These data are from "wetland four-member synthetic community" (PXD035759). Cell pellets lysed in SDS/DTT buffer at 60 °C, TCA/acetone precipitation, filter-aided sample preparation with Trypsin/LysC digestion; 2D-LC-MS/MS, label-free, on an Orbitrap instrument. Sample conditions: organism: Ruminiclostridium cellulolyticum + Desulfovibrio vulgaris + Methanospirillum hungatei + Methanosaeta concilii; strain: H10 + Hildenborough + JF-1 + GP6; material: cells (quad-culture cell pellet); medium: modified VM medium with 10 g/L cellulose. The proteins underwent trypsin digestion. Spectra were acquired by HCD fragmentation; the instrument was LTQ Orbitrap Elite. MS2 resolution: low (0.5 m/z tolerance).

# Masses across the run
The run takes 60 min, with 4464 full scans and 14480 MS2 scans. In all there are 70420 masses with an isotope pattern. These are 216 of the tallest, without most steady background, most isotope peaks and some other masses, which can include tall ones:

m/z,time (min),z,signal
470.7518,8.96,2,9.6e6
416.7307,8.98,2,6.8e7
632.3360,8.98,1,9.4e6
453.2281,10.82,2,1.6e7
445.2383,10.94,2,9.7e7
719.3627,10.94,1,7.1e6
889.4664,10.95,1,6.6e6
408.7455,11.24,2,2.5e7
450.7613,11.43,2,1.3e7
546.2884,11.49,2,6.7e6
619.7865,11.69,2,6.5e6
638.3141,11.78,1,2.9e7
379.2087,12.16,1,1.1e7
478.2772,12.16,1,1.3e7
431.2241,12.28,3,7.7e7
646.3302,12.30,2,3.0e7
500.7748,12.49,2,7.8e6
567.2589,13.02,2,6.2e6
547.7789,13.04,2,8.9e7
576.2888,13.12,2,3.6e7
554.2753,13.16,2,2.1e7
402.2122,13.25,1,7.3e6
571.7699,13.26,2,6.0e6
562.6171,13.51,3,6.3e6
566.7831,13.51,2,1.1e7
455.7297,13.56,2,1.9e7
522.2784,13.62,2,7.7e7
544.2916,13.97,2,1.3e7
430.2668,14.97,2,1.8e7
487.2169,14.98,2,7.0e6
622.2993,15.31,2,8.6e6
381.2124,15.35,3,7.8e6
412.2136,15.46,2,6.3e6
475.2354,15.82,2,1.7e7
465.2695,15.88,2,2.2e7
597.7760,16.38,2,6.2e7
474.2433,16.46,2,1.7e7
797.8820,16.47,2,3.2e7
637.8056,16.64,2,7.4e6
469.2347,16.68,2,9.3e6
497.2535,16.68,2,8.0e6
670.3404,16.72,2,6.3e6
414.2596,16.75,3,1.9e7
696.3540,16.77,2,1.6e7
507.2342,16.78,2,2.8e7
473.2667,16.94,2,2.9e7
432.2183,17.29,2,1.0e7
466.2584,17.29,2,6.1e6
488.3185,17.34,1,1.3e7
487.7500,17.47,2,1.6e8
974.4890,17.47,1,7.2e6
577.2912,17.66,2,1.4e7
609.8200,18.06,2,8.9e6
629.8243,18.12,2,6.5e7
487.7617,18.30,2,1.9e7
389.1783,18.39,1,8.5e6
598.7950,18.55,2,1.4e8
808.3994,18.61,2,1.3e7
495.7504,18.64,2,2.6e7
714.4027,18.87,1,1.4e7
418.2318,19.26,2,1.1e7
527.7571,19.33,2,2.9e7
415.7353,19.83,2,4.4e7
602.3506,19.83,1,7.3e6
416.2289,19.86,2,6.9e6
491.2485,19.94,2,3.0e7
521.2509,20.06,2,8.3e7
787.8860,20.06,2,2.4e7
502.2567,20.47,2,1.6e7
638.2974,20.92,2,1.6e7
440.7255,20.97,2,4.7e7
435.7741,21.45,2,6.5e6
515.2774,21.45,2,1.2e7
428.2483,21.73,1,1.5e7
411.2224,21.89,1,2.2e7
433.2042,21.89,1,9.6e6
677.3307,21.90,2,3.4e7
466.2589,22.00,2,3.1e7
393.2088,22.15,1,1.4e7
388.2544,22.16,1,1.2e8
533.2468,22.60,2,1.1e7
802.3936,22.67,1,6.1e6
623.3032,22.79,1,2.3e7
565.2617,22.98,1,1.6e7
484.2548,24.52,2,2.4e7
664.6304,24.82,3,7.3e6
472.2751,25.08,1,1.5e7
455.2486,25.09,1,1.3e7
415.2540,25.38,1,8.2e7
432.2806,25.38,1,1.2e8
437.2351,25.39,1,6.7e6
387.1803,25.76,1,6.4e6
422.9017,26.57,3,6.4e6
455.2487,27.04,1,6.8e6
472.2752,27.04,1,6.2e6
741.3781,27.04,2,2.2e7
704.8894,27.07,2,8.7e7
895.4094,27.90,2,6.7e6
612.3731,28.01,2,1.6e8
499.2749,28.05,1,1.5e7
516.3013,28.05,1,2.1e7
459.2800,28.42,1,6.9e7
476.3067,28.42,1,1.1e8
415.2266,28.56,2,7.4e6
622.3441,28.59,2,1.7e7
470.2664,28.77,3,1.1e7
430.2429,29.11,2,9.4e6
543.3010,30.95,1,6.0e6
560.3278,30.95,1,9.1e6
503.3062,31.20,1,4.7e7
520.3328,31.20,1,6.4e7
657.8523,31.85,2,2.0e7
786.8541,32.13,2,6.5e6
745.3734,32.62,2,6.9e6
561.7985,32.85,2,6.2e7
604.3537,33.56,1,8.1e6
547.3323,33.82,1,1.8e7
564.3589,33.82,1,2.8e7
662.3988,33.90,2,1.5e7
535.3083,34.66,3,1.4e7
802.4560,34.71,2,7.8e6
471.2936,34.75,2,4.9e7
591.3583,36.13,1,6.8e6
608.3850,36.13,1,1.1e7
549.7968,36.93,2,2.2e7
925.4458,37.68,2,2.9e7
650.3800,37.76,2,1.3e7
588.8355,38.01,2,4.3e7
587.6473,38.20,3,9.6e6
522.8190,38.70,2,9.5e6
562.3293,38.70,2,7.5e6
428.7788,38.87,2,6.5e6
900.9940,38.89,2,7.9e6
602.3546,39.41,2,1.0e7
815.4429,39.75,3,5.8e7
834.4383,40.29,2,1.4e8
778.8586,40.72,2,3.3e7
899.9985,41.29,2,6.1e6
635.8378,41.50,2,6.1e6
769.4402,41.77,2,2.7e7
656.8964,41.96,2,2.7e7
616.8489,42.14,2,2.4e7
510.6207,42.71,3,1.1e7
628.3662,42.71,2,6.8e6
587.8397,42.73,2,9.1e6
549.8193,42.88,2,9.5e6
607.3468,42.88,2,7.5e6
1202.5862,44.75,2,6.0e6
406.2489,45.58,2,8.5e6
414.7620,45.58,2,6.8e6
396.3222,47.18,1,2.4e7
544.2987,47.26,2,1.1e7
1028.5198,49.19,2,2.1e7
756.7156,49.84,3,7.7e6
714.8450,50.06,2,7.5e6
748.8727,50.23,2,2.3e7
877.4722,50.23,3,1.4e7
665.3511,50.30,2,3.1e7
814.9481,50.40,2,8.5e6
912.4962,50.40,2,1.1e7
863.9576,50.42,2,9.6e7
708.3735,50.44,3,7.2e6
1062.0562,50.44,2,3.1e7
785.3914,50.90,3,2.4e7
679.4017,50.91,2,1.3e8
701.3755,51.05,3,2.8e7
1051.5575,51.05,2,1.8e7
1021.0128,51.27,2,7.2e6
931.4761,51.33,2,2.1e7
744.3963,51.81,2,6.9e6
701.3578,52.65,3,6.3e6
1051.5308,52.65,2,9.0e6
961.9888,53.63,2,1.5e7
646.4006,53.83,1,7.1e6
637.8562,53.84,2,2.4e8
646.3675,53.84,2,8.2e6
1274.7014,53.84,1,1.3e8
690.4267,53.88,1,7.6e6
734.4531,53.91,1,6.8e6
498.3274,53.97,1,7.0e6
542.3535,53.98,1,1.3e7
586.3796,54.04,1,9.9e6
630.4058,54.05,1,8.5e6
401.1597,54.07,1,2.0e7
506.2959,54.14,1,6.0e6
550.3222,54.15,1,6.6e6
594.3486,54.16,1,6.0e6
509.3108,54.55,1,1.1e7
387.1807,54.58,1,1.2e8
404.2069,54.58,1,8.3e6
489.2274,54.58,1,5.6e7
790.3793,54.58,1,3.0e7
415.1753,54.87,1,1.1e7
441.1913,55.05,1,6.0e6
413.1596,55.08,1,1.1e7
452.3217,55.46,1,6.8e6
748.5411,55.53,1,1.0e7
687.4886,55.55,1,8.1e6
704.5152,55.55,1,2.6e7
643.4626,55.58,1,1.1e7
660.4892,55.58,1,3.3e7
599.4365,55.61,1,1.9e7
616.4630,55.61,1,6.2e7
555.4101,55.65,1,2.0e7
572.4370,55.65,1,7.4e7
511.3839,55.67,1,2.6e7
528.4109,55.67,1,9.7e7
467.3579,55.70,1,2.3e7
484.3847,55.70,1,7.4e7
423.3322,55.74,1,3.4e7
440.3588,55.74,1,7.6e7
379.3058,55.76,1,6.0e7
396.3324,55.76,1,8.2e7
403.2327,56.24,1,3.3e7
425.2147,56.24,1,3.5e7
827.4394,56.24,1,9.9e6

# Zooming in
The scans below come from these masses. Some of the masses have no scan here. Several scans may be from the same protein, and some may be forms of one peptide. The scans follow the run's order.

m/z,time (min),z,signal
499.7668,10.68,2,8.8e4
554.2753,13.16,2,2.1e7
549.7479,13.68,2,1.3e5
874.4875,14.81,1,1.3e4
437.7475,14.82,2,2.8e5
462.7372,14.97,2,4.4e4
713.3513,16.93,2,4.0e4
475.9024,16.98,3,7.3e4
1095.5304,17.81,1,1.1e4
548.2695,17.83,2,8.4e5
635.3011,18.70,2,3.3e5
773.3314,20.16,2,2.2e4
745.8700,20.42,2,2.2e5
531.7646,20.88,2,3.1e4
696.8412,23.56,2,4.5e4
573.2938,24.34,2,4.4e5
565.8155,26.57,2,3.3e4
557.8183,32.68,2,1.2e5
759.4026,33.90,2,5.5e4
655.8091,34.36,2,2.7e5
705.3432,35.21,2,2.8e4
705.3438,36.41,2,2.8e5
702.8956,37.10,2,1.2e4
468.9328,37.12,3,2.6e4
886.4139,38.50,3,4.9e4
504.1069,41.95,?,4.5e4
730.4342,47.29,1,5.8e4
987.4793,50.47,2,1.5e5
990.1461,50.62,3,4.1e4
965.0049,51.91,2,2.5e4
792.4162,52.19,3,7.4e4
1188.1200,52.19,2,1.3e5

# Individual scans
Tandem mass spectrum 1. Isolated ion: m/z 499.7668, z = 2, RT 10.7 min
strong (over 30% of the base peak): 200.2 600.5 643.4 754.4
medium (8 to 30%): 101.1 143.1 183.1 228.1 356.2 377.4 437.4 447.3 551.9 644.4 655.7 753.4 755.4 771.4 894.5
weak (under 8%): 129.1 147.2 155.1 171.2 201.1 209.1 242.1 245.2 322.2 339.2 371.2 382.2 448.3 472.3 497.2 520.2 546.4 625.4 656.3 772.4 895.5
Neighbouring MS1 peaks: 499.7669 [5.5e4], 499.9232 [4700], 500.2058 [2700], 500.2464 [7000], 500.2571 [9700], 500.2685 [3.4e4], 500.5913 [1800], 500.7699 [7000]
Interpretation: NIQPVGQDK
Assignment confidence: 0.99
From: ATPase AAA-2 domain protein (Ccel_2116, B8I428)
Annotation:
m/z 147.2: y1 +K
m/z 447.3: y4 +GQD
m/z 546.4: y5 +V
m/z 643.4: y6 +P
m/z 322.2: y6(2+)
m/z 771.4: y7 +Q
m/z 228.1: b2 +NI
m/z 356.2: b3 +Q
m/z 129.1: y1-H2O
m/z 245.2: y2-NH3
m/z 625.4: y6-H2O
m/z 753.4: y7-H2O
m/z 754.4: y7-NH3
m/z 377.4: y7-H2O(2+)
m/z 339.2: b3-NH3
m/z 200.2: a2
m/z 448.3: y4 isotope
m/z 644.4: y6 isotope
m/z 755.4: y7-NH3 isotope
m/z 772.4: y7 isotope

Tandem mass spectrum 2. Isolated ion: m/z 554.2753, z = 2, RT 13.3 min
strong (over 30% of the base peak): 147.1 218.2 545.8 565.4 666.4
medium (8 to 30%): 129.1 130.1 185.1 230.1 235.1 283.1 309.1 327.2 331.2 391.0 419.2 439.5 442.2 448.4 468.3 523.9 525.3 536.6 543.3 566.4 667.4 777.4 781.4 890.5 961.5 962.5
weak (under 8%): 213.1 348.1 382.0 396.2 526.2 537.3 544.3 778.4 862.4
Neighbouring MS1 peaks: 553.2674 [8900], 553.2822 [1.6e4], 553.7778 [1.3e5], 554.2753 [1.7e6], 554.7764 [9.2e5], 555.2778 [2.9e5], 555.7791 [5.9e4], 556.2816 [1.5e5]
Interpretation: no peptide assigned

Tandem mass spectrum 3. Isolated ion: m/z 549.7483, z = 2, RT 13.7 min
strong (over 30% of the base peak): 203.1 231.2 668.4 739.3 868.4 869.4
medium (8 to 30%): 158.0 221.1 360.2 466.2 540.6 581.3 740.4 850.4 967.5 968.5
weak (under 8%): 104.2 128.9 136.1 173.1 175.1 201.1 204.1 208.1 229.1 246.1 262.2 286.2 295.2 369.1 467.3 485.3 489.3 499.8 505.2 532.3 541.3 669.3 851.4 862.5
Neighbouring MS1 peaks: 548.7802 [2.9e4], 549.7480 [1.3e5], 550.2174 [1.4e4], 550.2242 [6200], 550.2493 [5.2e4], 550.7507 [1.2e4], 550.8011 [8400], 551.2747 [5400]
Interpretation: MVEASDGYAR
Assignment confidence: 0.99
From: Large ribosomal subunit protein bL9 (rplI, B8I4B5)
Annotation:
m/z 175.1: y1 +R
m/z 246.1: y2 +A
m/z 466.2: y4 +GY
m/z 581.3: y5 +D
m/z 668.4: y6 +S
m/z 739.3: y7 +A
m/z 868.4: y8 +E
m/z 967.5: y9 +V
m/z 231.2: b2 +MV
m/z 360.2: b3 +E
m/z 158.0: y1-NH3
m/z 229.1: y2-NH3
m/z 850.4: y8-H2O
m/z 203.1: a2
m/z 540.6: p-H2O(2+)
m/z 136.1: immonium Y
m/z 467.3: y4 isotope
m/z 669.3: y6 isotope
m/z 740.4: y7 isotope
m/z 869.4: y8 isotope

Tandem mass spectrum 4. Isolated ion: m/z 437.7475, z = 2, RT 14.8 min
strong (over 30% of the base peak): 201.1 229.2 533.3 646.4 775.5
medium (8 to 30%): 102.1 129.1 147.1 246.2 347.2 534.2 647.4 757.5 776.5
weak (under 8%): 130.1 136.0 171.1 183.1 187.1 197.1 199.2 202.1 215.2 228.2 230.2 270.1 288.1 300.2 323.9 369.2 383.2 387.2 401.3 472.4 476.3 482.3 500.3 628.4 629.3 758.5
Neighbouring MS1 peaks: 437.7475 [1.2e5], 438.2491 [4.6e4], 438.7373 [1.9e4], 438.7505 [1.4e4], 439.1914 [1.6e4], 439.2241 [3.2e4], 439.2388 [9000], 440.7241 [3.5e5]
Interpretation: VEIGETVK
Assignment confidence: 0.99
From: ABC transporter related (Ccel_0123, B8I4F7)
Annotation:
m/z 147.1: y1 +K
m/z 246.2: y2 +V
m/z 347.2: y3 +T
m/z 476.3: y4 +E
m/z 533.3: y5 +G
m/z 646.4: y6 +I
m/z 323.9: y6(2+)
m/z 775.5: y7 +E
m/z 229.2: b2 +VE
m/z 129.1: y1-H2O
m/z 228.2: y2-H2O
m/z 628.4: y6-H2O
m/z 757.5: y7-H2O
m/z 201.1: a2
m/z 500.3: a5
m/z 534.2: y5 isotope
m/z 647.4: y6 isotope
m/z 776.5: y7 isotope

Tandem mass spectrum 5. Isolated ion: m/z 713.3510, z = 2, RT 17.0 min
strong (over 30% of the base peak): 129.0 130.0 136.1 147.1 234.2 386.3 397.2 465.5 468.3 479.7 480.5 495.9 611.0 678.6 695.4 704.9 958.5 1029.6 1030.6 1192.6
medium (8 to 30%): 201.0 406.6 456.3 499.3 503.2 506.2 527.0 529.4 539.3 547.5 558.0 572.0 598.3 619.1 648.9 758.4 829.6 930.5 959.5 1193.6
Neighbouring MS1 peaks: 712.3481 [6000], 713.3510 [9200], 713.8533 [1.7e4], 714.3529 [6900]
Interpretation: RNDIGTTAEAYSK
Assignment confidence: 0.99
From: Orotidine 5'-phosphate decarboxylase (pyrF, B8I771)
Annotation:
m/z 147.1: y1 +K
m/z 234.2: y2 +S
m/z 397.2: y3 +Y
m/z 468.3: y4 +A
m/z 386.3: b3 +RND
m/z 499.3: b4 +I
m/z 758.4: b7 +GTT
m/z 829.6: b8 +A
m/z 958.5: b9 +E
m/z 479.7: b9(2+)
m/z 1029.6: b10 +A
m/z 1192.6: b11 +Y
m/z 539.3: b5-NH3
m/z 930.5: a9
m/z 129.0: a1 or y1-H2O
m/z 136.1: immonium Y
m/z 959.5: b9 isotope
m/z 1030.6: b10 isotope
m/z 1193.6: b11 isotope

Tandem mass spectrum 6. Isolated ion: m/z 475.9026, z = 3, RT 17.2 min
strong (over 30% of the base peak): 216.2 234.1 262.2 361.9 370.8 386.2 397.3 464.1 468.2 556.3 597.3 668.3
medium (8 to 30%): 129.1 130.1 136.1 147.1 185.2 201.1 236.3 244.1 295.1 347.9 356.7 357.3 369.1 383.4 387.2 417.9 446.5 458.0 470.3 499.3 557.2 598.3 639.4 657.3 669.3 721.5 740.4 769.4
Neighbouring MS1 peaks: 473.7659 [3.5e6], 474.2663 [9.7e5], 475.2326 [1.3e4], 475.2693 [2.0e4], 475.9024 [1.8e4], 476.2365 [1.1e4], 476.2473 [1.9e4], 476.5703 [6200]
Same neutral mass as scan 5, at another charge and at about the same time. Recurring here: scan 5's b3, b4, y1, y2, y3 and y4.
Interpretation: RNDIGTTAEAYSK
Assignment confidence: 0.99
From: Orotidine 5'-phosphate decarboxylase (pyrF, B8I771)
Annotation:
m/z 147.1: y1 +K
m/z 234.1: y2 +S
m/z 397.3: y3 +Y
m/z 468.2: y4 +A
m/z 597.3: y5 +E
m/z 668.3: y6 +A
m/z 769.4: y7 +T
m/z 464.1: y9(2+) +GT
m/z 386.2: b3 +RND
m/z 499.3: b4 +I
m/z 556.3: b5 +G
m/z 657.3: b6 +T
m/z 216.2: y2-H2O
m/z 369.1: b3-NH3
m/z 639.4: b6-H2O
m/z 740.4: b7-H2O
m/z 370.8: b7-H2O(2+)
m/z 129.1: a1 or y1-H2O
m/z 136.1: immonium Y
m/z 387.2: b3 isotope
m/z 669.3: y6 isotope

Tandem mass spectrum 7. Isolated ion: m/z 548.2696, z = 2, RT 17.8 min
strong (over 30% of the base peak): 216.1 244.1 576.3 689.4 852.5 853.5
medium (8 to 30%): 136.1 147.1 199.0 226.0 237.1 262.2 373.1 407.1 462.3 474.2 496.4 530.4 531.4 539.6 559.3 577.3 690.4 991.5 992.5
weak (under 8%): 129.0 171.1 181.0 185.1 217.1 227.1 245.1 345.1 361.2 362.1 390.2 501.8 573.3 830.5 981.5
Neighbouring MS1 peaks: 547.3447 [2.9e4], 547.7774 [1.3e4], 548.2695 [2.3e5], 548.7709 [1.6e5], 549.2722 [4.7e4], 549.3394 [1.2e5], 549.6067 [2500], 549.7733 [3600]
Interpretation: NEYLNTVDK
Assignment confidence: 0.99
From: Copper amine oxidase domain protein (Ccel_1937, B8I3E2)
Annotation:
m/z 147.1: y1 +K
m/z 262.2: y2 +D
m/z 361.2: y3 +V
m/z 462.3: y4 +T
m/z 576.3: y5 +N
m/z 689.4: y6 +L
m/z 345.1: y6(2+)
m/z 852.5: y7 +Y
m/z 981.5: y8 +E
m/z 244.1: b2 +NE
m/z 407.1: b3 +Y
m/z 559.3: y5-NH3
m/z 226.0: b2-H2O
m/z 390.2: b3-NH3
m/z 216.1: a2
m/z 539.6: p-H2O(2+)
m/z 136.1: immonium Y
m/z 577.3: y5 isotope
m/z 690.4: y6 isotope
m/z 853.5: y7 isotope

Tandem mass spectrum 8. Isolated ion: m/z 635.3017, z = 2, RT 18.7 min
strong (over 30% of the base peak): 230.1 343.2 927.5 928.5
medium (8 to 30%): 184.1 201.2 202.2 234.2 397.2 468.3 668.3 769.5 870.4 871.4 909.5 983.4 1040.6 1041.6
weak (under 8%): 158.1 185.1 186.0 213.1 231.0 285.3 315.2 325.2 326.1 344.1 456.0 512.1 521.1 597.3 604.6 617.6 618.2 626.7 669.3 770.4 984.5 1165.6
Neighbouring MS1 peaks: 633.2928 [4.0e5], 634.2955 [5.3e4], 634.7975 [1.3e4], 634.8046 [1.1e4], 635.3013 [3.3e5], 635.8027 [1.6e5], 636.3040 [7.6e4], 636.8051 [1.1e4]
Compared with scan 6, the neutral mass is about 156.10 Da lighter. The peaks in common include that scan's y2, y3, y4, y5, y6 and y7. Moved by the same mass: that scan's b3 to 230.1 (b2 here), b4 to 343.2 (b3 here).
Interpretation: NDIGTTAEAYSK
Assignment confidence: 0.99
From: Orotidine 5'-phosphate decarboxylase (pyrF, B8I771)
Annotation:
m/z 234.2: y2 +SK
m/z 397.2: y3 +Y
m/z 468.3: y4 +A
m/z 597.3: y5 +E
m/z 668.3: y6 +A
m/z 769.5: y7 +T
m/z 870.4: y8 +T
m/z 927.5: y9 +G
m/z 1040.6: y10 +I
m/z 521.1: y10(2+)
m/z 230.1: b2 +ND
m/z 343.2: b3 +I
m/z 909.5: y9-H2O
m/z 213.1: b2-NH3
m/z 325.2: b3-H2O
m/z 326.1: b3-NH3
m/z 202.2: a2
m/z 315.2: a3
m/z 669.3: y6 isotope
m/z 770.4: y7 isotope
m/z 871.4: y8 isotope
m/z 928.5: y9 isotope
m/z 1041.6: y10 isotope

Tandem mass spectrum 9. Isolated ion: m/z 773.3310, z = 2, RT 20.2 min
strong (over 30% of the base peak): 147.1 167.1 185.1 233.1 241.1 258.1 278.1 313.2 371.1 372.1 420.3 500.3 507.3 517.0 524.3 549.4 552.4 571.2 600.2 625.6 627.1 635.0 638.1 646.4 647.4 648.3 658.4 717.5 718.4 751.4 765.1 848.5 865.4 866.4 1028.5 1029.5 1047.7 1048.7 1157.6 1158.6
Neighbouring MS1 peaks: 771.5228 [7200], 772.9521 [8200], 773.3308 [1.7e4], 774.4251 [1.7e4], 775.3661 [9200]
Interpretation: EMQEYNTTEAAMK
Assignment confidence: 0.98
From: Uncharacterized protein (Ccel_1698, B8I2Q6)
Annotation:
m/z 147.1: y1 +K
m/z 278.1: y2 +M
m/z 420.3: y4 +AA
m/z 549.4: y5 +E
m/z 751.4: y7 +TT
m/z 865.4: y8 +N
m/z 1028.5: y9 +Y
m/z 1157.6: y10 +E
m/z 371.1: b3-H2O
m/z 233.1: a2
m/z 866.4: y8 isotope
m/z 1029.5: y9 isotope
m/z 1158.6: y10 isotope

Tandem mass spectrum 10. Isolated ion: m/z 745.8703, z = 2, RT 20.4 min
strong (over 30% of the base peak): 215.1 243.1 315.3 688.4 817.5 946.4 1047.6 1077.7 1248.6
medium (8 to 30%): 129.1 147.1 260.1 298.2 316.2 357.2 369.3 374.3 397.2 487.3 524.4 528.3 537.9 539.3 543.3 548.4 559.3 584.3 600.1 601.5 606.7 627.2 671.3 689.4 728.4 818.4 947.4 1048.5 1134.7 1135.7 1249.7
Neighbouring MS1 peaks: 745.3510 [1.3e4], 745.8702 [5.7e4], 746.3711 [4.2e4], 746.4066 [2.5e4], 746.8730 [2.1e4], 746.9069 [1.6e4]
Interpretation: LENSTEESNLNLK
Assignment confidence: 0.99
From: Copper amine oxidase domain protein (Ccel_1937, B8I3E2)
Annotation:
m/z 147.1: y1 +K
m/z 260.1: y2 +L
m/z 374.3: y3 +N
m/z 487.3: y4 +L
m/z 601.5: y5 +N
m/z 688.4: y6 +S
m/z 817.5: y7 +E
m/z 946.4: y8 +E
m/z 1047.6: y9 +T
m/z 524.4: y9(2+)
m/z 1134.7: y10 +S
m/z 1248.6: y11 +N
m/z 243.1: b2 +LE
m/z 357.2: b3 +N
m/z 129.1: y1-H2O
m/z 584.3: y5-NH3
m/z 671.3: y6-NH3
m/z 528.3: b5-NH3
m/z 215.1: a2
m/z 689.4: y6 isotope
m/z 818.4: y7 isotope
m/z 947.4: y8 isotope
m/z 1048.5: y9 isotope
m/z 1135.7: y10 isotope
m/z 1249.7: y11 isotope

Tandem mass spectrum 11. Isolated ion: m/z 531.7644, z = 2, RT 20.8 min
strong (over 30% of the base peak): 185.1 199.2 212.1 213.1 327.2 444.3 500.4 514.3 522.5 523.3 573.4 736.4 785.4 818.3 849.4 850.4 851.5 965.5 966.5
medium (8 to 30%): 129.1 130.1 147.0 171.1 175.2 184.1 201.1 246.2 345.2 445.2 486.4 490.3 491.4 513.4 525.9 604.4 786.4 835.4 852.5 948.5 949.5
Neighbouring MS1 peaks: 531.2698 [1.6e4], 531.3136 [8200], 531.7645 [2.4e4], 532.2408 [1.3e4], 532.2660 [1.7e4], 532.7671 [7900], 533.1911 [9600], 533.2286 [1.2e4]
Interpretation: PNDYEVGLR
Assignment confidence: 0.99
From: Valine--tRNA ligase (valS, B8I0I1)
Annotation:
m/z 175.2: y1 +R
m/z 345.2: y3 +GL
m/z 444.3: y4 +V
m/z 573.4: y5 +E
m/z 736.4: y6 +Y
m/z 851.5: y7 +D
m/z 965.5: y8 +N
m/z 212.1: b2 +PN
m/z 327.2: b3 +D
m/z 490.3: b4 +Y
m/z 948.5: y8-NH3
m/z 184.1: a2
m/z 522.5: p-H2O(2+)
m/z 852.5: y7 isotope
m/z 949.5: y8-NH3 isotope
m/z 966.5: y8 isotope

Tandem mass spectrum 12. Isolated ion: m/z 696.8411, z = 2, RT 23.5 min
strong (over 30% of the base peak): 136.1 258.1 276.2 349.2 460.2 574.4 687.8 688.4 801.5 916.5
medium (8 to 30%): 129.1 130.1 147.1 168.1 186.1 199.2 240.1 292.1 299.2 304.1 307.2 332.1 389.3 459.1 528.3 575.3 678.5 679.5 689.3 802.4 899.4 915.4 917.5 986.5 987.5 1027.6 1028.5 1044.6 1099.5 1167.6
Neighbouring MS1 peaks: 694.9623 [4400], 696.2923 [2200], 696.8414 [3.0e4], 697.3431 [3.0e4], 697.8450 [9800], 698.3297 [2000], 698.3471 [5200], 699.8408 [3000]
Interpretation: QGYQDNINAIEK
Assignment confidence: 0.99
From: Uncharacterized protein (Ccel_1130, B8HZY8)
Annotation:
m/z 147.1: y1 +K
m/z 276.2: y2 +E
m/z 389.3: y3 +I
m/z 460.2: y4 +A
m/z 574.4: y5 +N
m/z 801.5: y7 +NI
m/z 916.5: y8 +D
m/z 1044.6: y9 +Q
m/z 186.1: b2 +QG
m/z 349.2: b3 +Y
m/z 129.1: y1-H2O
m/z 258.1: y2-H2O
m/z 899.4: y8-NH3
m/z 1027.6: y9-NH3
m/z 168.1: b2-H2O
m/z 332.1: b3-NH3
m/z 915.4: b8-H2O
m/z 986.5: b9-H2O
m/z 1099.5: b10-H2O
m/z 459.1: y8(2+) or b4-H2O
m/z 687.8: p-H2O(2+)
m/z 136.1: immonium Y
m/z 802.4: y7 isotope
m/z 917.5: y8 isotope
m/z 987.5: b9-H2O isotope
m/z 1028.5: y9-NH3 isotope

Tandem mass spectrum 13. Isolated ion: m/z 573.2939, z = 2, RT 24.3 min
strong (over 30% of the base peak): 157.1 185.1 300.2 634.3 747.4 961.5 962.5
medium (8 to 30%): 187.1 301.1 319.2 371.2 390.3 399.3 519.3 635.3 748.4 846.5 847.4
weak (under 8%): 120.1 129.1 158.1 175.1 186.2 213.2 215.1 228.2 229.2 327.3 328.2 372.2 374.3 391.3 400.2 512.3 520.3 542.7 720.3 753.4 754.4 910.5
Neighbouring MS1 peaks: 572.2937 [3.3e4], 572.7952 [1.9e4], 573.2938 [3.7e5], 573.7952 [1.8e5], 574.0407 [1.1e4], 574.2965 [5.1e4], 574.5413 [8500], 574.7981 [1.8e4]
Interpretation: AIDVIDEAGSR
Assignment confidence: 0.99
From: ATPase AAA-2 domain protein (Ccel_2116, B8I428)
Annotation:
m/z 175.1: y1 +R
m/z 319.2: y3 +GS
m/z 390.3: y4 +A
m/z 519.3: y5 +E
m/z 634.3: y6 +D
m/z 747.4: y7 +I
m/z 374.3: y7(2+)
m/z 846.5: y8 +V
m/z 961.5: y9 +D
m/z 185.1: b2 +AI
m/z 300.2: b3 +D
m/z 399.3: b4 +V
m/z 512.3: b5 +I
m/z 371.2: a4
m/z 157.1: a2 or y1-H2O
m/z 391.3: y4 isotope
m/z 400.2: b4 isotope
m/z 520.3: y5 isotope
m/z 635.3: y6 isotope
m/z 748.4: y7 isotope
m/z 847.4: y8 isotope
m/z 962.5: y9 isotope

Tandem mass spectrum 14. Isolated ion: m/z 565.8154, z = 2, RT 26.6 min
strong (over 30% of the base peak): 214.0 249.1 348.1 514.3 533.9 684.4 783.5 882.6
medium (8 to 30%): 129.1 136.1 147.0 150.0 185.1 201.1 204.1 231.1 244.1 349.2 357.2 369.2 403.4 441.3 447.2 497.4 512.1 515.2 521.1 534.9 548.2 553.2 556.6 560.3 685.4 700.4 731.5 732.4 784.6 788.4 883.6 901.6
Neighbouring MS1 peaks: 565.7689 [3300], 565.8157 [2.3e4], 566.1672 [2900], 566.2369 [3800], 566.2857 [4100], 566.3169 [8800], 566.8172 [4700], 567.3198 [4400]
Interpretation: TM(+15.99)VVGIPNVGK
Assignment confidence: 0.99
From: Ribosome biogenesis GTPase A (Ccel_0716, B8I7T8)
Annotation:
m/z 147.0: y1 +K
m/z 204.1: y2 +G
m/z 514.3: y5 +PNV
m/z 684.4: y7 +GI
m/z 783.5: y8 +V
m/z 882.6: y9 +V
m/z 249.1: b2 +TM(+15.99)
m/z 348.1: b3 +V
m/z 447.2: b4 +V
m/z 129.1: y1-H2O
m/z 231.1: b2-H2O
m/z 515.2: y5 isotope
m/z 685.4: y7 isotope
m/z 784.6: y8 isotope
m/z 883.6: y9 isotope

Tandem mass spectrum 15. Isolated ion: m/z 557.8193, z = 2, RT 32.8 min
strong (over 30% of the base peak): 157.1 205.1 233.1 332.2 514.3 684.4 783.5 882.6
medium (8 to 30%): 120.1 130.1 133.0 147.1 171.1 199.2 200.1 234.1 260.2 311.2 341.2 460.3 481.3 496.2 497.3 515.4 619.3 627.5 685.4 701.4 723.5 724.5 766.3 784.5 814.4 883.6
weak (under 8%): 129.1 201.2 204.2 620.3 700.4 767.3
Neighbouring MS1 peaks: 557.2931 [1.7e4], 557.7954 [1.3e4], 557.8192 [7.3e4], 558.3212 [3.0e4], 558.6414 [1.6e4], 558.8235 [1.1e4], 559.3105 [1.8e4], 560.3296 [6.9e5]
Relative to scan 14, the neutral mass is about 15.99 Da lighter. Recurring here: scan 14's y1, y2, y5, y7, y8 and y9. Shifted by that mass: scan 14's b2 to 233.1, b3 to 332.2.
Interpretation: TMVVGIPNVGK
Assignment confidence: 0.99
From: Ribosome biogenesis GTPase A (Ccel_0716, B8I7T8)
Annotation:
m/z 147.1: y1 +K
m/z 204.2: y2 +G
m/z 514.3: y5 +PNV
m/z 627.5: y6 +I
m/z 684.4: y7 +G
m/z 783.5: y8 +V
m/z 882.6: y9 +V
m/z 233.1: b2 +TM
m/z 332.2: b3 +V
m/z 129.1: y1-H2O
m/z 130.1: y1-NH3
m/z 497.3: y5-NH3
m/z 205.1: a2
m/z 460.3: a5
m/z 515.4: y5 isotope
m/z 685.4: y7 isotope
m/z 784.5: y8 isotope
m/z 883.6: y9 isotope

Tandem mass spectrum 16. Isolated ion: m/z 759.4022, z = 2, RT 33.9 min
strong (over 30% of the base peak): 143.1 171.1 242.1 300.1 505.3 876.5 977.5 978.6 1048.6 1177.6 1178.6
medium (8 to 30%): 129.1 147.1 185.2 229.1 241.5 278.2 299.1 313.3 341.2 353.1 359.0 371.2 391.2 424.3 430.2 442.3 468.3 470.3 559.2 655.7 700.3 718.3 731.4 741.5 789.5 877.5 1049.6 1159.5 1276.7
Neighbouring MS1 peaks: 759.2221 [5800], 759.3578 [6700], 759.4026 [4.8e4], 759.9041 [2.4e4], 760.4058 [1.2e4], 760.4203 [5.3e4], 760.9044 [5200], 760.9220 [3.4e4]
Interpretation: GLAVEATSANVNIMK
Assignment confidence: 0.99
From: Large ribosomal subunit protein bL9 (rplI, B8I4B5)
Annotation:
m/z 147.1: y1 +K
m/z 278.2: y2 +M
m/z 391.2: y3 +I
m/z 505.3: y4 +N
m/z 718.3: y6 +NV
m/z 789.5: y7 +A
m/z 876.5: y8 +S
m/z 977.5: y9 +T
m/z 1048.6: y10 +A
m/z 1177.6: y11 +E
m/z 1276.7: y12 +V
m/z 731.4: y14(2+) +LA
m/z 171.1: b2 +GL
m/z 242.1: b3 +A
m/z 341.2: b4 +V
m/z 470.3: b5 +E
m/z 129.1: y1-H2O
m/z 700.3: y6-H2O
m/z 1159.5: y11-H2O
m/z 143.1: a2
m/z 313.3: a4
m/z 442.3: a5
m/z 877.5: y8 isotope
m/z 978.6: y9 isotope
m/z 1049.6: y10 isotope
m/z 1178.6: y11 isotope

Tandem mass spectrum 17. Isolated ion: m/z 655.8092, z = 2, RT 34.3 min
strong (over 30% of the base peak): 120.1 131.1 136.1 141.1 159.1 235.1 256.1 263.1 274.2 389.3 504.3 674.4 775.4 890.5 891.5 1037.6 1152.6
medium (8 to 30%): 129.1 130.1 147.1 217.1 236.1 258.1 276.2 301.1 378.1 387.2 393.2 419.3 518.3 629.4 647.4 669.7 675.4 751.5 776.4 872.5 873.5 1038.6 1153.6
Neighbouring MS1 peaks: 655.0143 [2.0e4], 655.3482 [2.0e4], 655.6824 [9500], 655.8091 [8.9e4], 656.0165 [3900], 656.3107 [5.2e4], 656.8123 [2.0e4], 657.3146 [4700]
Interpretation: GTDFDTGLDLEK
Assignment confidence: 0.99
From: Conserved carboxylase region (Ccel_1736, B8I2U4)
Annotation:
m/z 147.1: y1 +K
m/z 276.2: y2 +E
m/z 389.3: y3 +L
m/z 504.3: y4 +D
m/z 674.4: y6 +GL
m/z 775.4: y7 +T
m/z 890.5: y8 +D
m/z 1037.6: y9 +F
m/z 1152.6: y10 +D
m/z 159.1: b2 +GT
m/z 274.2: b3 +D
m/z 129.1: y1-H2O
m/z 258.1: y2-H2O
m/z 872.5: y8-H2O
m/z 141.1: b2-H2O
m/z 256.1: b3-H2O
m/z 518.3: b5-H2O
m/z 131.1: a2
m/z 393.2: a4
m/z 120.1: immonium F
m/z 675.4: y6 isotope
m/z 776.4: y7 isotope
m/z 891.5: y8 isotope
m/z 1038.6: y9 isotope
m/z 1153.6: y10 isotope

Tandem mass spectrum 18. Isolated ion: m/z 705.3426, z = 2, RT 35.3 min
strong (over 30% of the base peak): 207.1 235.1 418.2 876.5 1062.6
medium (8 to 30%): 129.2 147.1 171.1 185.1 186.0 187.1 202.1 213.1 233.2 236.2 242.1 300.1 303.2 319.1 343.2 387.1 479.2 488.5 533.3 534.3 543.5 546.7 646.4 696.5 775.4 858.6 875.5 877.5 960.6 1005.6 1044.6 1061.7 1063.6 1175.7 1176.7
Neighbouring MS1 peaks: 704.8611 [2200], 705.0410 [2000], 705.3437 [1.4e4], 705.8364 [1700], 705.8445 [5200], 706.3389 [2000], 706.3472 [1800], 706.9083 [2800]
Interpretation: SFLGETEIDDGVK
Assignment confidence: 0.99
From: Orotidine 5'-phosphate decarboxylase (pyrF, B8I771)
Annotation:
m/z 147.1: y1 +K
m/z 303.2: y3 +GV
m/z 418.2: y4 +D
m/z 533.3: y5 +D
m/z 646.4: y6 +I
m/z 775.4: y7 +E
m/z 876.5: y8 +T
m/z 1005.6: y9 +E
m/z 1062.6: y10 +G
m/z 1175.7: y11 +L
m/z 235.1: b2 +SF
m/z 877.5: b8
m/z 129.2: y1-H2O
m/z 1044.6: y10-H2O
m/z 207.1: a2
m/z 696.5: p-H2O(2+)
m/z 1063.6: y10 isotope
m/z 1176.7: y11 isotope

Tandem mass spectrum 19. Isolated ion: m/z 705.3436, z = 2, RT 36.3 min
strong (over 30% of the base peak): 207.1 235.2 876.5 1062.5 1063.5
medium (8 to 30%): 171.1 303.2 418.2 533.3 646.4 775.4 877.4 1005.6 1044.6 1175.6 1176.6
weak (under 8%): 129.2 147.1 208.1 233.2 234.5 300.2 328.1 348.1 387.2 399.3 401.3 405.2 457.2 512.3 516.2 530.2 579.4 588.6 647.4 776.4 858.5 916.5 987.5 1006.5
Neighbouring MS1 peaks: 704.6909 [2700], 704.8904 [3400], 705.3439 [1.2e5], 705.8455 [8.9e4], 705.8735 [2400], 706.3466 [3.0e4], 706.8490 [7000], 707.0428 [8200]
Same precursor as scan 18. The peaks in common include that scan's y4, y5, y6, y7, y8, y9, y10 and y11.
Interpretation: SFLGETEIDDGVK
Assignment confidence: 0.99
From: Orotidine 5'-phosphate decarboxylase (pyrF, B8I771)
Annotation:
m/z 147.1: y1 +K
m/z 303.2: y3 +GV
m/z 418.2: y4 +D
m/z 533.3: y5 +D
m/z 646.4: y6 +I
m/z 775.4: y7 +E
m/z 876.5: y8 +T
m/z 1005.6: y9 +E
m/z 1062.5: y10 +G
m/z 1175.6: y11 +L
m/z 588.6: y11(2+)
m/z 235.2: b2 +SF
m/z 348.1: b3 +L
m/z 405.2: b4 +G
m/z 129.2: y1-H2O
m/z 401.3: y4-NH3
m/z 858.5: y8-H2O
m/z 987.5: y9-H2O
m/z 1044.6: y10-H2O
m/z 579.4: y11-H2O(2+)
m/z 387.2: b4-H2O
m/z 207.1: a2
m/z 647.4: y6 isotope
m/z 776.4: y7 isotope
m/z 1006.5: y9 isotope
m/z 1063.5: y10 isotope
m/z 1176.6: y11 isotope

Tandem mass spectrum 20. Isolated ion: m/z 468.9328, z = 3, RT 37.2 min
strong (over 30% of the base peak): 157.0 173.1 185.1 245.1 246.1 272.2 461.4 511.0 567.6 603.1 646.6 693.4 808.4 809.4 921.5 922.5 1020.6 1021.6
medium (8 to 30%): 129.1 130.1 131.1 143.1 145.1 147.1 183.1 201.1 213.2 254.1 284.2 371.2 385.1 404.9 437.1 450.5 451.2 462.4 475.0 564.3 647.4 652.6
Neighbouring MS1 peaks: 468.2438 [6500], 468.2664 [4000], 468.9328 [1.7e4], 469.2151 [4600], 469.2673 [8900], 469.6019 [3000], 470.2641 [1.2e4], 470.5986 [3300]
Interpretation: ISAIVLDEFRGGK
Assignment confidence: 0.99
From: Ribosome biogenesis GTPase A (Ccel_0716, B8I7T8)
Annotation:
m/z 147.1: y1 +K
m/z 564.3: y5
m/z 693.4: y6 +E
m/z 808.4: y7 +D
m/z 404.9: y7(2+)
m/z 921.5: y8 +L
m/z 461.4: y8(2+)
m/z 1020.6: y9 +V
m/z 511.0: y9(2+)
m/z 567.6: y10(2+) +I
m/z 603.1: y11(2+) +A
m/z 646.6: y12(2+) +S
m/z 201.1: b2 +IS
m/z 272.2: b3 +A
m/z 385.1: b4 +I
m/z 129.1: y1-H2O
m/z 130.1: y1-NH3
m/z 183.1: b2-H2O
m/z 254.1: b3-H2O
m/z 173.1: a2
m/z 809.4: y7 isotope
m/z 922.5: y8 isotope
m/z 1021.6: y9 isotope

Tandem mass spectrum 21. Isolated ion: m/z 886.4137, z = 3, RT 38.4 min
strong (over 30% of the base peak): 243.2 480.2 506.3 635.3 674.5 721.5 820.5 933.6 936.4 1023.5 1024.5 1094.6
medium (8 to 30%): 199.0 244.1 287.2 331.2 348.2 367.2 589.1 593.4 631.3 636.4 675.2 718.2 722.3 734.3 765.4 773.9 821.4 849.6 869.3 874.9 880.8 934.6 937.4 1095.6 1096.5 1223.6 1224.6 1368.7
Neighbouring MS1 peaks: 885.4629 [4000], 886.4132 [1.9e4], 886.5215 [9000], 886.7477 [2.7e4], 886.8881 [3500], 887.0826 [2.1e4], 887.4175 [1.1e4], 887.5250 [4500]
Interpretation: DNHILQVINENGSEASSDVEGTSNK
Assignment confidence: 0.99
From: Glycosyltransferase 36 (Ccel_3412, B8I1R5)
Annotation:
m/z 348.2: y3 +SNK
m/z 506.3: y5 +GT
m/z 635.3: y6 +E
m/z 734.3: y7 +V
m/z 849.6: y8 +D
m/z 936.4: y9 +S
m/z 1023.5: y10 +S
m/z 1094.6: y11 +A
m/z 1223.6: y12 +E
m/z 367.2: b3 +DNH
m/z 480.2: b4 +I
m/z 593.4: b5 +L
m/z 721.5: b6 +Q
m/z 820.5: b7 +V
m/z 933.6: b8 +I
m/z 589.1: b10(2+) +NE
m/z 674.5: b12(2+) +NG
m/z 718.2: b13(2+) +S
m/z 243.2: y2-H2O
m/z 331.2: y3-NH3
m/z 773.9: b14-NH3(2+) or b14-H2O(2+)
m/z 880.8: p-H2O(3+)
m/z 636.4: y6 isotope
m/z 722.3: b6 isotope
m/z 821.4: b7 isotope
m/z 934.6: b8 isotope
m/z 937.4: y9 isotope
m/z 1024.5: y10 isotope
m/z 1095.6: y11 isotope
m/z 1224.6: y12 isotope

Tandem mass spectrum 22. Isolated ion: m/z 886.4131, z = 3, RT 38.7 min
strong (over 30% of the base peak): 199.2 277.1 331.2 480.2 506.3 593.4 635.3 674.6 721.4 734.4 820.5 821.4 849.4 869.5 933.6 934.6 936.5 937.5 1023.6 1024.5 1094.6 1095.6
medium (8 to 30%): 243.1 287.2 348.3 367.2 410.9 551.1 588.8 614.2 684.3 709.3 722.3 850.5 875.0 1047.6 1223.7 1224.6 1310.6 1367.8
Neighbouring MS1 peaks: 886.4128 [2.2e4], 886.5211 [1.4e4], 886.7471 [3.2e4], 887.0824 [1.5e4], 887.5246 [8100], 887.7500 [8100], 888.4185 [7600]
Same precursor as scan 21 and at about the same time. Recurring here: that scan's y5, y6, y7, y8, y9, y10, y11 and y12.
Interpretation: DNHILQVINENGSEASSDVEGTSNK
Assignment confidence: 0.99
From: Glycosyltransferase 36 (Ccel_3412, B8I1R5)
Annotation:
m/z 348.3: y3 +SNK
m/z 506.3: y5 +GT
m/z 635.3: y6 +E
m/z 734.4: y7 +V
m/z 849.4: y8 +D
m/z 936.5: y9 +S
m/z 1023.6: y10 +S
m/z 1094.6: y11 +A
m/z 1223.7: y12 +E
m/z 1310.6: y13 +S
m/z 1367.8: y14 +G
m/z 684.3: y14(2+)
m/z 367.2: b3 +DNH
m/z 480.2: b4 +I
m/z 593.4: b5 +L
m/z 721.4: b6 +Q
m/z 820.5: b7 +V
m/z 410.9: b7(2+)
m/z 933.6: b8 +I
m/z 1047.6: b9 +N
m/z 588.8: b10(2+) +E
m/z 674.6: b12(2+) +NG
m/z 243.1: y2-H2O
m/z 331.2: y3-NH3
m/z 709.3: b13-H2O(2+) or b13-NH3(2+)
m/z 722.3: b6 isotope
m/z 821.4: b7 isotope
m/z 934.6: b8 isotope
m/z 937.5: y9 isotope
m/z 1024.5: y10 isotope
m/z 1095.6: y11 isotope
m/z 1224.6: y12 isotope

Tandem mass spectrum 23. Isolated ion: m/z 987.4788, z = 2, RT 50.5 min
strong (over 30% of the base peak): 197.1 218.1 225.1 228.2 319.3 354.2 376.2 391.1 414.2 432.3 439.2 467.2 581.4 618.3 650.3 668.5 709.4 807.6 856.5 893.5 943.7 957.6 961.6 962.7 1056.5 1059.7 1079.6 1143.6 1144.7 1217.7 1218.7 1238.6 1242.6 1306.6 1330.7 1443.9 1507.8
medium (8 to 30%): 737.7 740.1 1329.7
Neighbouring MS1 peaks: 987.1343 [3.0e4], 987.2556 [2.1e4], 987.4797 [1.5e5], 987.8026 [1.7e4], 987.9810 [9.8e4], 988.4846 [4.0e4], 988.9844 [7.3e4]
Interpretation: (-17.03)-QLEINSYSVTM(+15.99)NYLTAK
Assignment confidence: 0.99
From: Uncharacterized protein (Ccel_1698, B8I2Q6)
Annotation:
m/z 218.1: y2 +AK
m/z 319.3: y3 +T
m/z 432.3: y4 +L
m/z 709.4: y6 +NY
m/z 856.5: y7 +M(+15.99)
m/z 957.6: y8 +T
m/z 1056.5: y9 +V
m/z 1143.6: y10 +S
m/z 1306.6: y11 +Y
m/z 1507.8: y13 +NS
m/z 225.1: b2 +(-17.03)-QL
m/z 354.2: b3 +E
m/z 467.2: b4 +I
m/z 581.4: b5 +N
m/z 668.5: b6 +S
m/z 650.3: b6-H2O
m/z 197.1: a2
m/z 1144.7: y10 isotope

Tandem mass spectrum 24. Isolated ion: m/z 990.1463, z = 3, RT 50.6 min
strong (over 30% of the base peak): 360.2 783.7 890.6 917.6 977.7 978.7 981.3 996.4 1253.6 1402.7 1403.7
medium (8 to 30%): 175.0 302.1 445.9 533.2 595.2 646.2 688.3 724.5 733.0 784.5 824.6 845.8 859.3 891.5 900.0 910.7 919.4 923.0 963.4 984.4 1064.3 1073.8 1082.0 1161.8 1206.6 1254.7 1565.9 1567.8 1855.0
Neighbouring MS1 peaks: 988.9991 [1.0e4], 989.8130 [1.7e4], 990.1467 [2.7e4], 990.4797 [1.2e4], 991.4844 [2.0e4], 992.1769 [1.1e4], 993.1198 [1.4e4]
Interpretation: unassigned

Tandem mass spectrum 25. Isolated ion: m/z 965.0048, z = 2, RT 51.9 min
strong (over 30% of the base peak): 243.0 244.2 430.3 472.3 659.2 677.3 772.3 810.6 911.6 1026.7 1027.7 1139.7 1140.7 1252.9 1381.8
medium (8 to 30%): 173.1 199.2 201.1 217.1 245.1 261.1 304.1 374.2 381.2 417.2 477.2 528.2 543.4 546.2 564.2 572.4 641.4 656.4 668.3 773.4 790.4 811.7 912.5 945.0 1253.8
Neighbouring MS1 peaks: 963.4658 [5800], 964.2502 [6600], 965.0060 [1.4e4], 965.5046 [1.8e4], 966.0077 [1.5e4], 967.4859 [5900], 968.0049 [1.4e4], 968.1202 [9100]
Interpretation: ISSEMELLDTPGILWPK
Assignment confidence: 0.99
From: Ribosome biogenesis GTPase A (Ccel_0716, B8I7T8)
Annotation:
m/z 244.2: y2 +PK
m/z 430.3: y3 +W
m/z 543.4: y4 +L
m/z 656.4: y5 +I
m/z 810.6: y7 +PG
m/z 911.6: y8 +T
m/z 1026.7: y9 +D
m/z 1139.7: y10 +L
m/z 1252.9: y11 +L
m/z 1381.8: y12 +E
m/z 201.1: b2 +IS
m/z 417.2: b4 +SE
m/z 677.3: b6 +ME
m/z 790.4: b7 +L
m/z 659.2: b6-H2O
m/z 772.3: b7-H2O
m/z 173.1: a2
m/z 773.4: b7-H2O isotope
m/z 811.7: y7 isotope
m/z 1027.7: y9 isotope
m/z 1140.7: y10 isotope
m/z 1253.8: y11 isotope

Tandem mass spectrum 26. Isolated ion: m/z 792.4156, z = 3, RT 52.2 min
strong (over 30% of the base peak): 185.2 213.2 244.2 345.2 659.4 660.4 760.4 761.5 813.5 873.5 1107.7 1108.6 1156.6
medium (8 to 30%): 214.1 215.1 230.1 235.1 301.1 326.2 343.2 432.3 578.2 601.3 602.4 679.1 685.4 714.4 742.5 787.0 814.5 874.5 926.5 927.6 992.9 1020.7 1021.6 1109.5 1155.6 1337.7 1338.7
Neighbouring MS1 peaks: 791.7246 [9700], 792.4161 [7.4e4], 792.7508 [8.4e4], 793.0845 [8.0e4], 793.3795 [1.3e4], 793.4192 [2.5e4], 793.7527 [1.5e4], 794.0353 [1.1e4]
Interpretation: IVLEDDGALNDLSFLTGGISTPK
Assignment confidence: 0.99
From: Copper amine oxidase domain protein (Ccel_1937, B8I3E2)
Annotation:
m/z 244.2: y2 +PK
m/z 345.2: y3 +T
m/z 432.3: y4 +S
m/z 602.4: y6 +GI
m/z 659.4: y7 +G
m/z 760.4: y8 +T
m/z 873.5: y9 +L
m/z 1020.7: y10 +F
m/z 1107.7: y11 +S
m/z 213.2: b2 +IV
m/z 326.2: b3 +L
m/z 685.4: b6 +EDD
m/z 343.2: b6(2+)
m/z 813.5: b8 +GA
m/z 926.5: b9 +L
m/z 1155.6: b11 +ND
m/z 578.2: b11(2+)
m/z 1337.7: b13-H2O
m/z 185.2: a2
m/z 714.4: a7
m/z 742.5: b7 or y8-H2O
m/z 761.5: y8 isotope
m/z 814.5: b8 isotope
m/z 874.5: y9 isotope
m/z 1021.6: y10 isotope
m/z 1338.7: b13-H2O isotope

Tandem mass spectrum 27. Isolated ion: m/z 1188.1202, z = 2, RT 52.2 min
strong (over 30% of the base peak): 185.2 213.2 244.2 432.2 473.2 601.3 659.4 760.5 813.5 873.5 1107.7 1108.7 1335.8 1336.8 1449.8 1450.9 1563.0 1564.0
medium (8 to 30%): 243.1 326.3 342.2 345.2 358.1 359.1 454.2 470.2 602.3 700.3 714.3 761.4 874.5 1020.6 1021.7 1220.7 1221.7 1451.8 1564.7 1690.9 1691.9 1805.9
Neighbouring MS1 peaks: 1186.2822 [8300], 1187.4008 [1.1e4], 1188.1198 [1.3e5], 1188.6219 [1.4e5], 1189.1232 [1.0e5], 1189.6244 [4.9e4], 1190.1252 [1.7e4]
Same neutral mass as scan 26, in a different charge state and at about the same time. The peaks in common include that scan's y2, y3, y4, y7, y8, y9, y10 and y11.
Interpretation: IVLEDDGALNDLSFLTGGISTPK
Assignment confidence: 0.99
From: Copper amine oxidase domain protein (Ccel_1937, B8I3E2)
Annotation:
m/z 244.2: y2 +PK
m/z 345.2: y3 +T
m/z 432.2: y4 +S
m/z 659.4: y7 +GGI
m/z 760.5: y8 +T
m/z 873.5: y9 +L
m/z 1020.6: y10 +F
m/z 1107.7: y11 +S
m/z 1220.7: y12 +L
m/z 1335.8: y13 +D
m/z 1449.8: y14 +N
m/z 1563.0: y15 +L
m/z 1690.9: y17 +GA
m/z 1805.9: y18 +D
m/z 213.2: b2 +IV
m/z 326.3: b3 +L
m/z 813.5: b8
m/z 185.2: a2
m/z 761.4: y8 isotope
m/z 874.5: y9 isotope
m/z 1021.7: y10 isotope
m/z 1108.7: y11 isotope
m/z 1221.7: y12 isotope
m/z 1336.8: y13 isotope
m/z 1450.9: y14 isotope
m/z 1564.0: y15 isotope

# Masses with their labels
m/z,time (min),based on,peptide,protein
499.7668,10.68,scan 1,NIQPVGQDK,ATPase AAA-2 domain protein (B8I428)
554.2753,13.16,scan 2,unassigned,-
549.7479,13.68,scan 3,MVEASDGYAR,rplI
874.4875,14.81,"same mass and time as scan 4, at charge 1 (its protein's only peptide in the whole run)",VEIGETVK,ABC transporter related (B8I4F7) (rests on one peptide)
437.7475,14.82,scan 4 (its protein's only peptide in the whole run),VEIGETVK,ABC transporter related (B8I4F7) (rests on one peptide)
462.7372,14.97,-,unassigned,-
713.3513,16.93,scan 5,RNDIGTTAEAYSK,pyrF
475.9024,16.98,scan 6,RNDIGTTAEAYSK,pyrF
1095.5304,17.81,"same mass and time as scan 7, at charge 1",NEYLNTVDK,Copper amine oxidase domain protein (B8I3E2)
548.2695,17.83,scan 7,NEYLNTVDK,Copper amine oxidase domain protein (B8I3E2)
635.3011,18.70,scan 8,NDIGTTAEAYSK,pyrF
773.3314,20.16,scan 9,EMQEYNTTEAAMK,Uncharacterized protein (B8I2Q6)
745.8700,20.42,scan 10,LENSTEESNLNLK,Copper amine oxidase domain protein (B8I3E2)
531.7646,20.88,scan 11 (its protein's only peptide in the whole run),PNDYEVGLR,valS (rests on one peptide)
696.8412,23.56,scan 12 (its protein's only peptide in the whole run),QGYQDNINAIEK,Uncharacterized protein (B8HZY8) (rests on one peptide)
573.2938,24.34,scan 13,AIDVIDEAGSR,ATPase AAA-2 domain protein (B8I428)
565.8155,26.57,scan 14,TM(+15.99)VVGIPNVGK,Ribosome biogenesis GTPase A (B8I7T8)
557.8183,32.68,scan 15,TMVVGIPNVGK,Ribosome biogenesis GTPase A (B8I7T8)
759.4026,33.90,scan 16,GLAVEATSANVNIMK,rplI
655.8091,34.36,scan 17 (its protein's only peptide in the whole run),GTDFDTGLDLEK,Conserved carboxylase region (B8I2U4) (rests on one peptide)
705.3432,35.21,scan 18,SFLGETEIDDGVK,pyrF
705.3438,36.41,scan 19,SFLGETEIDDGVK,pyrF
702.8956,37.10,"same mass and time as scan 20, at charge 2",ISAIVLDEFRGGK,Ribosome biogenesis GTPase A (B8I7T8)
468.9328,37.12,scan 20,ISAIVLDEFRGGK,Ribosome biogenesis GTPase A (B8I7T8)
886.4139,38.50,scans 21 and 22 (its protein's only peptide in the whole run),DNHILQVINENGSEASSDVEGTSNK,Glycosyltransferase 36 (B8I1R5) (rests on one peptide)
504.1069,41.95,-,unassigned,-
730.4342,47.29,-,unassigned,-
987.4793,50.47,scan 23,(-17.03)-QLEINSYSVTM(+15.99)NYLTAK,Uncharacterized protein (B8I2Q6)
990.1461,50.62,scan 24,unassigned,-
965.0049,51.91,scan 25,ISSEMELLDTPGILWPK,Ribosome biogenesis GTPase A (B8I7T8)
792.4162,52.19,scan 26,IVLEDDGALNDLSFLTGGISTPK,Copper amine oxidase domain protein (B8I3E2)
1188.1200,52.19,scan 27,IVLEDDGALNDLSFLTGGISTPK,Copper amine oxidase domain protein (B8I3E2)

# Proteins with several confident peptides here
- Scans 1 and 13: 2 peptides of ATPase AAA-2 domain protein (Ccel_2116, B8I428). These scans cover residues 114-122 and 376-386 of its 781 residues.
- Scans 3 and 16: 2 peptides of Large ribosomal subunit protein bL9 (rplI, B8I4B5). These scans cover residues 18-27 and 34-48 of its 148 residues.
- Scans 5, 6, 8, 18 and 19: 3 peptides of Orotidine 5'-phosphate decarboxylase (pyrF, B8I771). These scans cover residues 107-132 of its 312 residues.
- Scans 7, 10, 26 and 27: 3 peptides of Copper amine oxidase domain protein (Ccel_1937, B8I3E2). These scans cover residues 149-171, 231-243 and 462-470 of its 647 residues.
- Scans 9 and 23: 2 peptides of Uncharacterized protein (Ccel_1698, B8I2Q6). These scans cover residues 19-31 and 74-90 of its 128 residues.
- Scans 14, 15, 20 and 25: 3 peptides of Ribosome biogenesis GTPase A (Ccel_0716, B8I7T8). These scans cover residues 123-133, 163-179 and 262-274 of its 292 residues.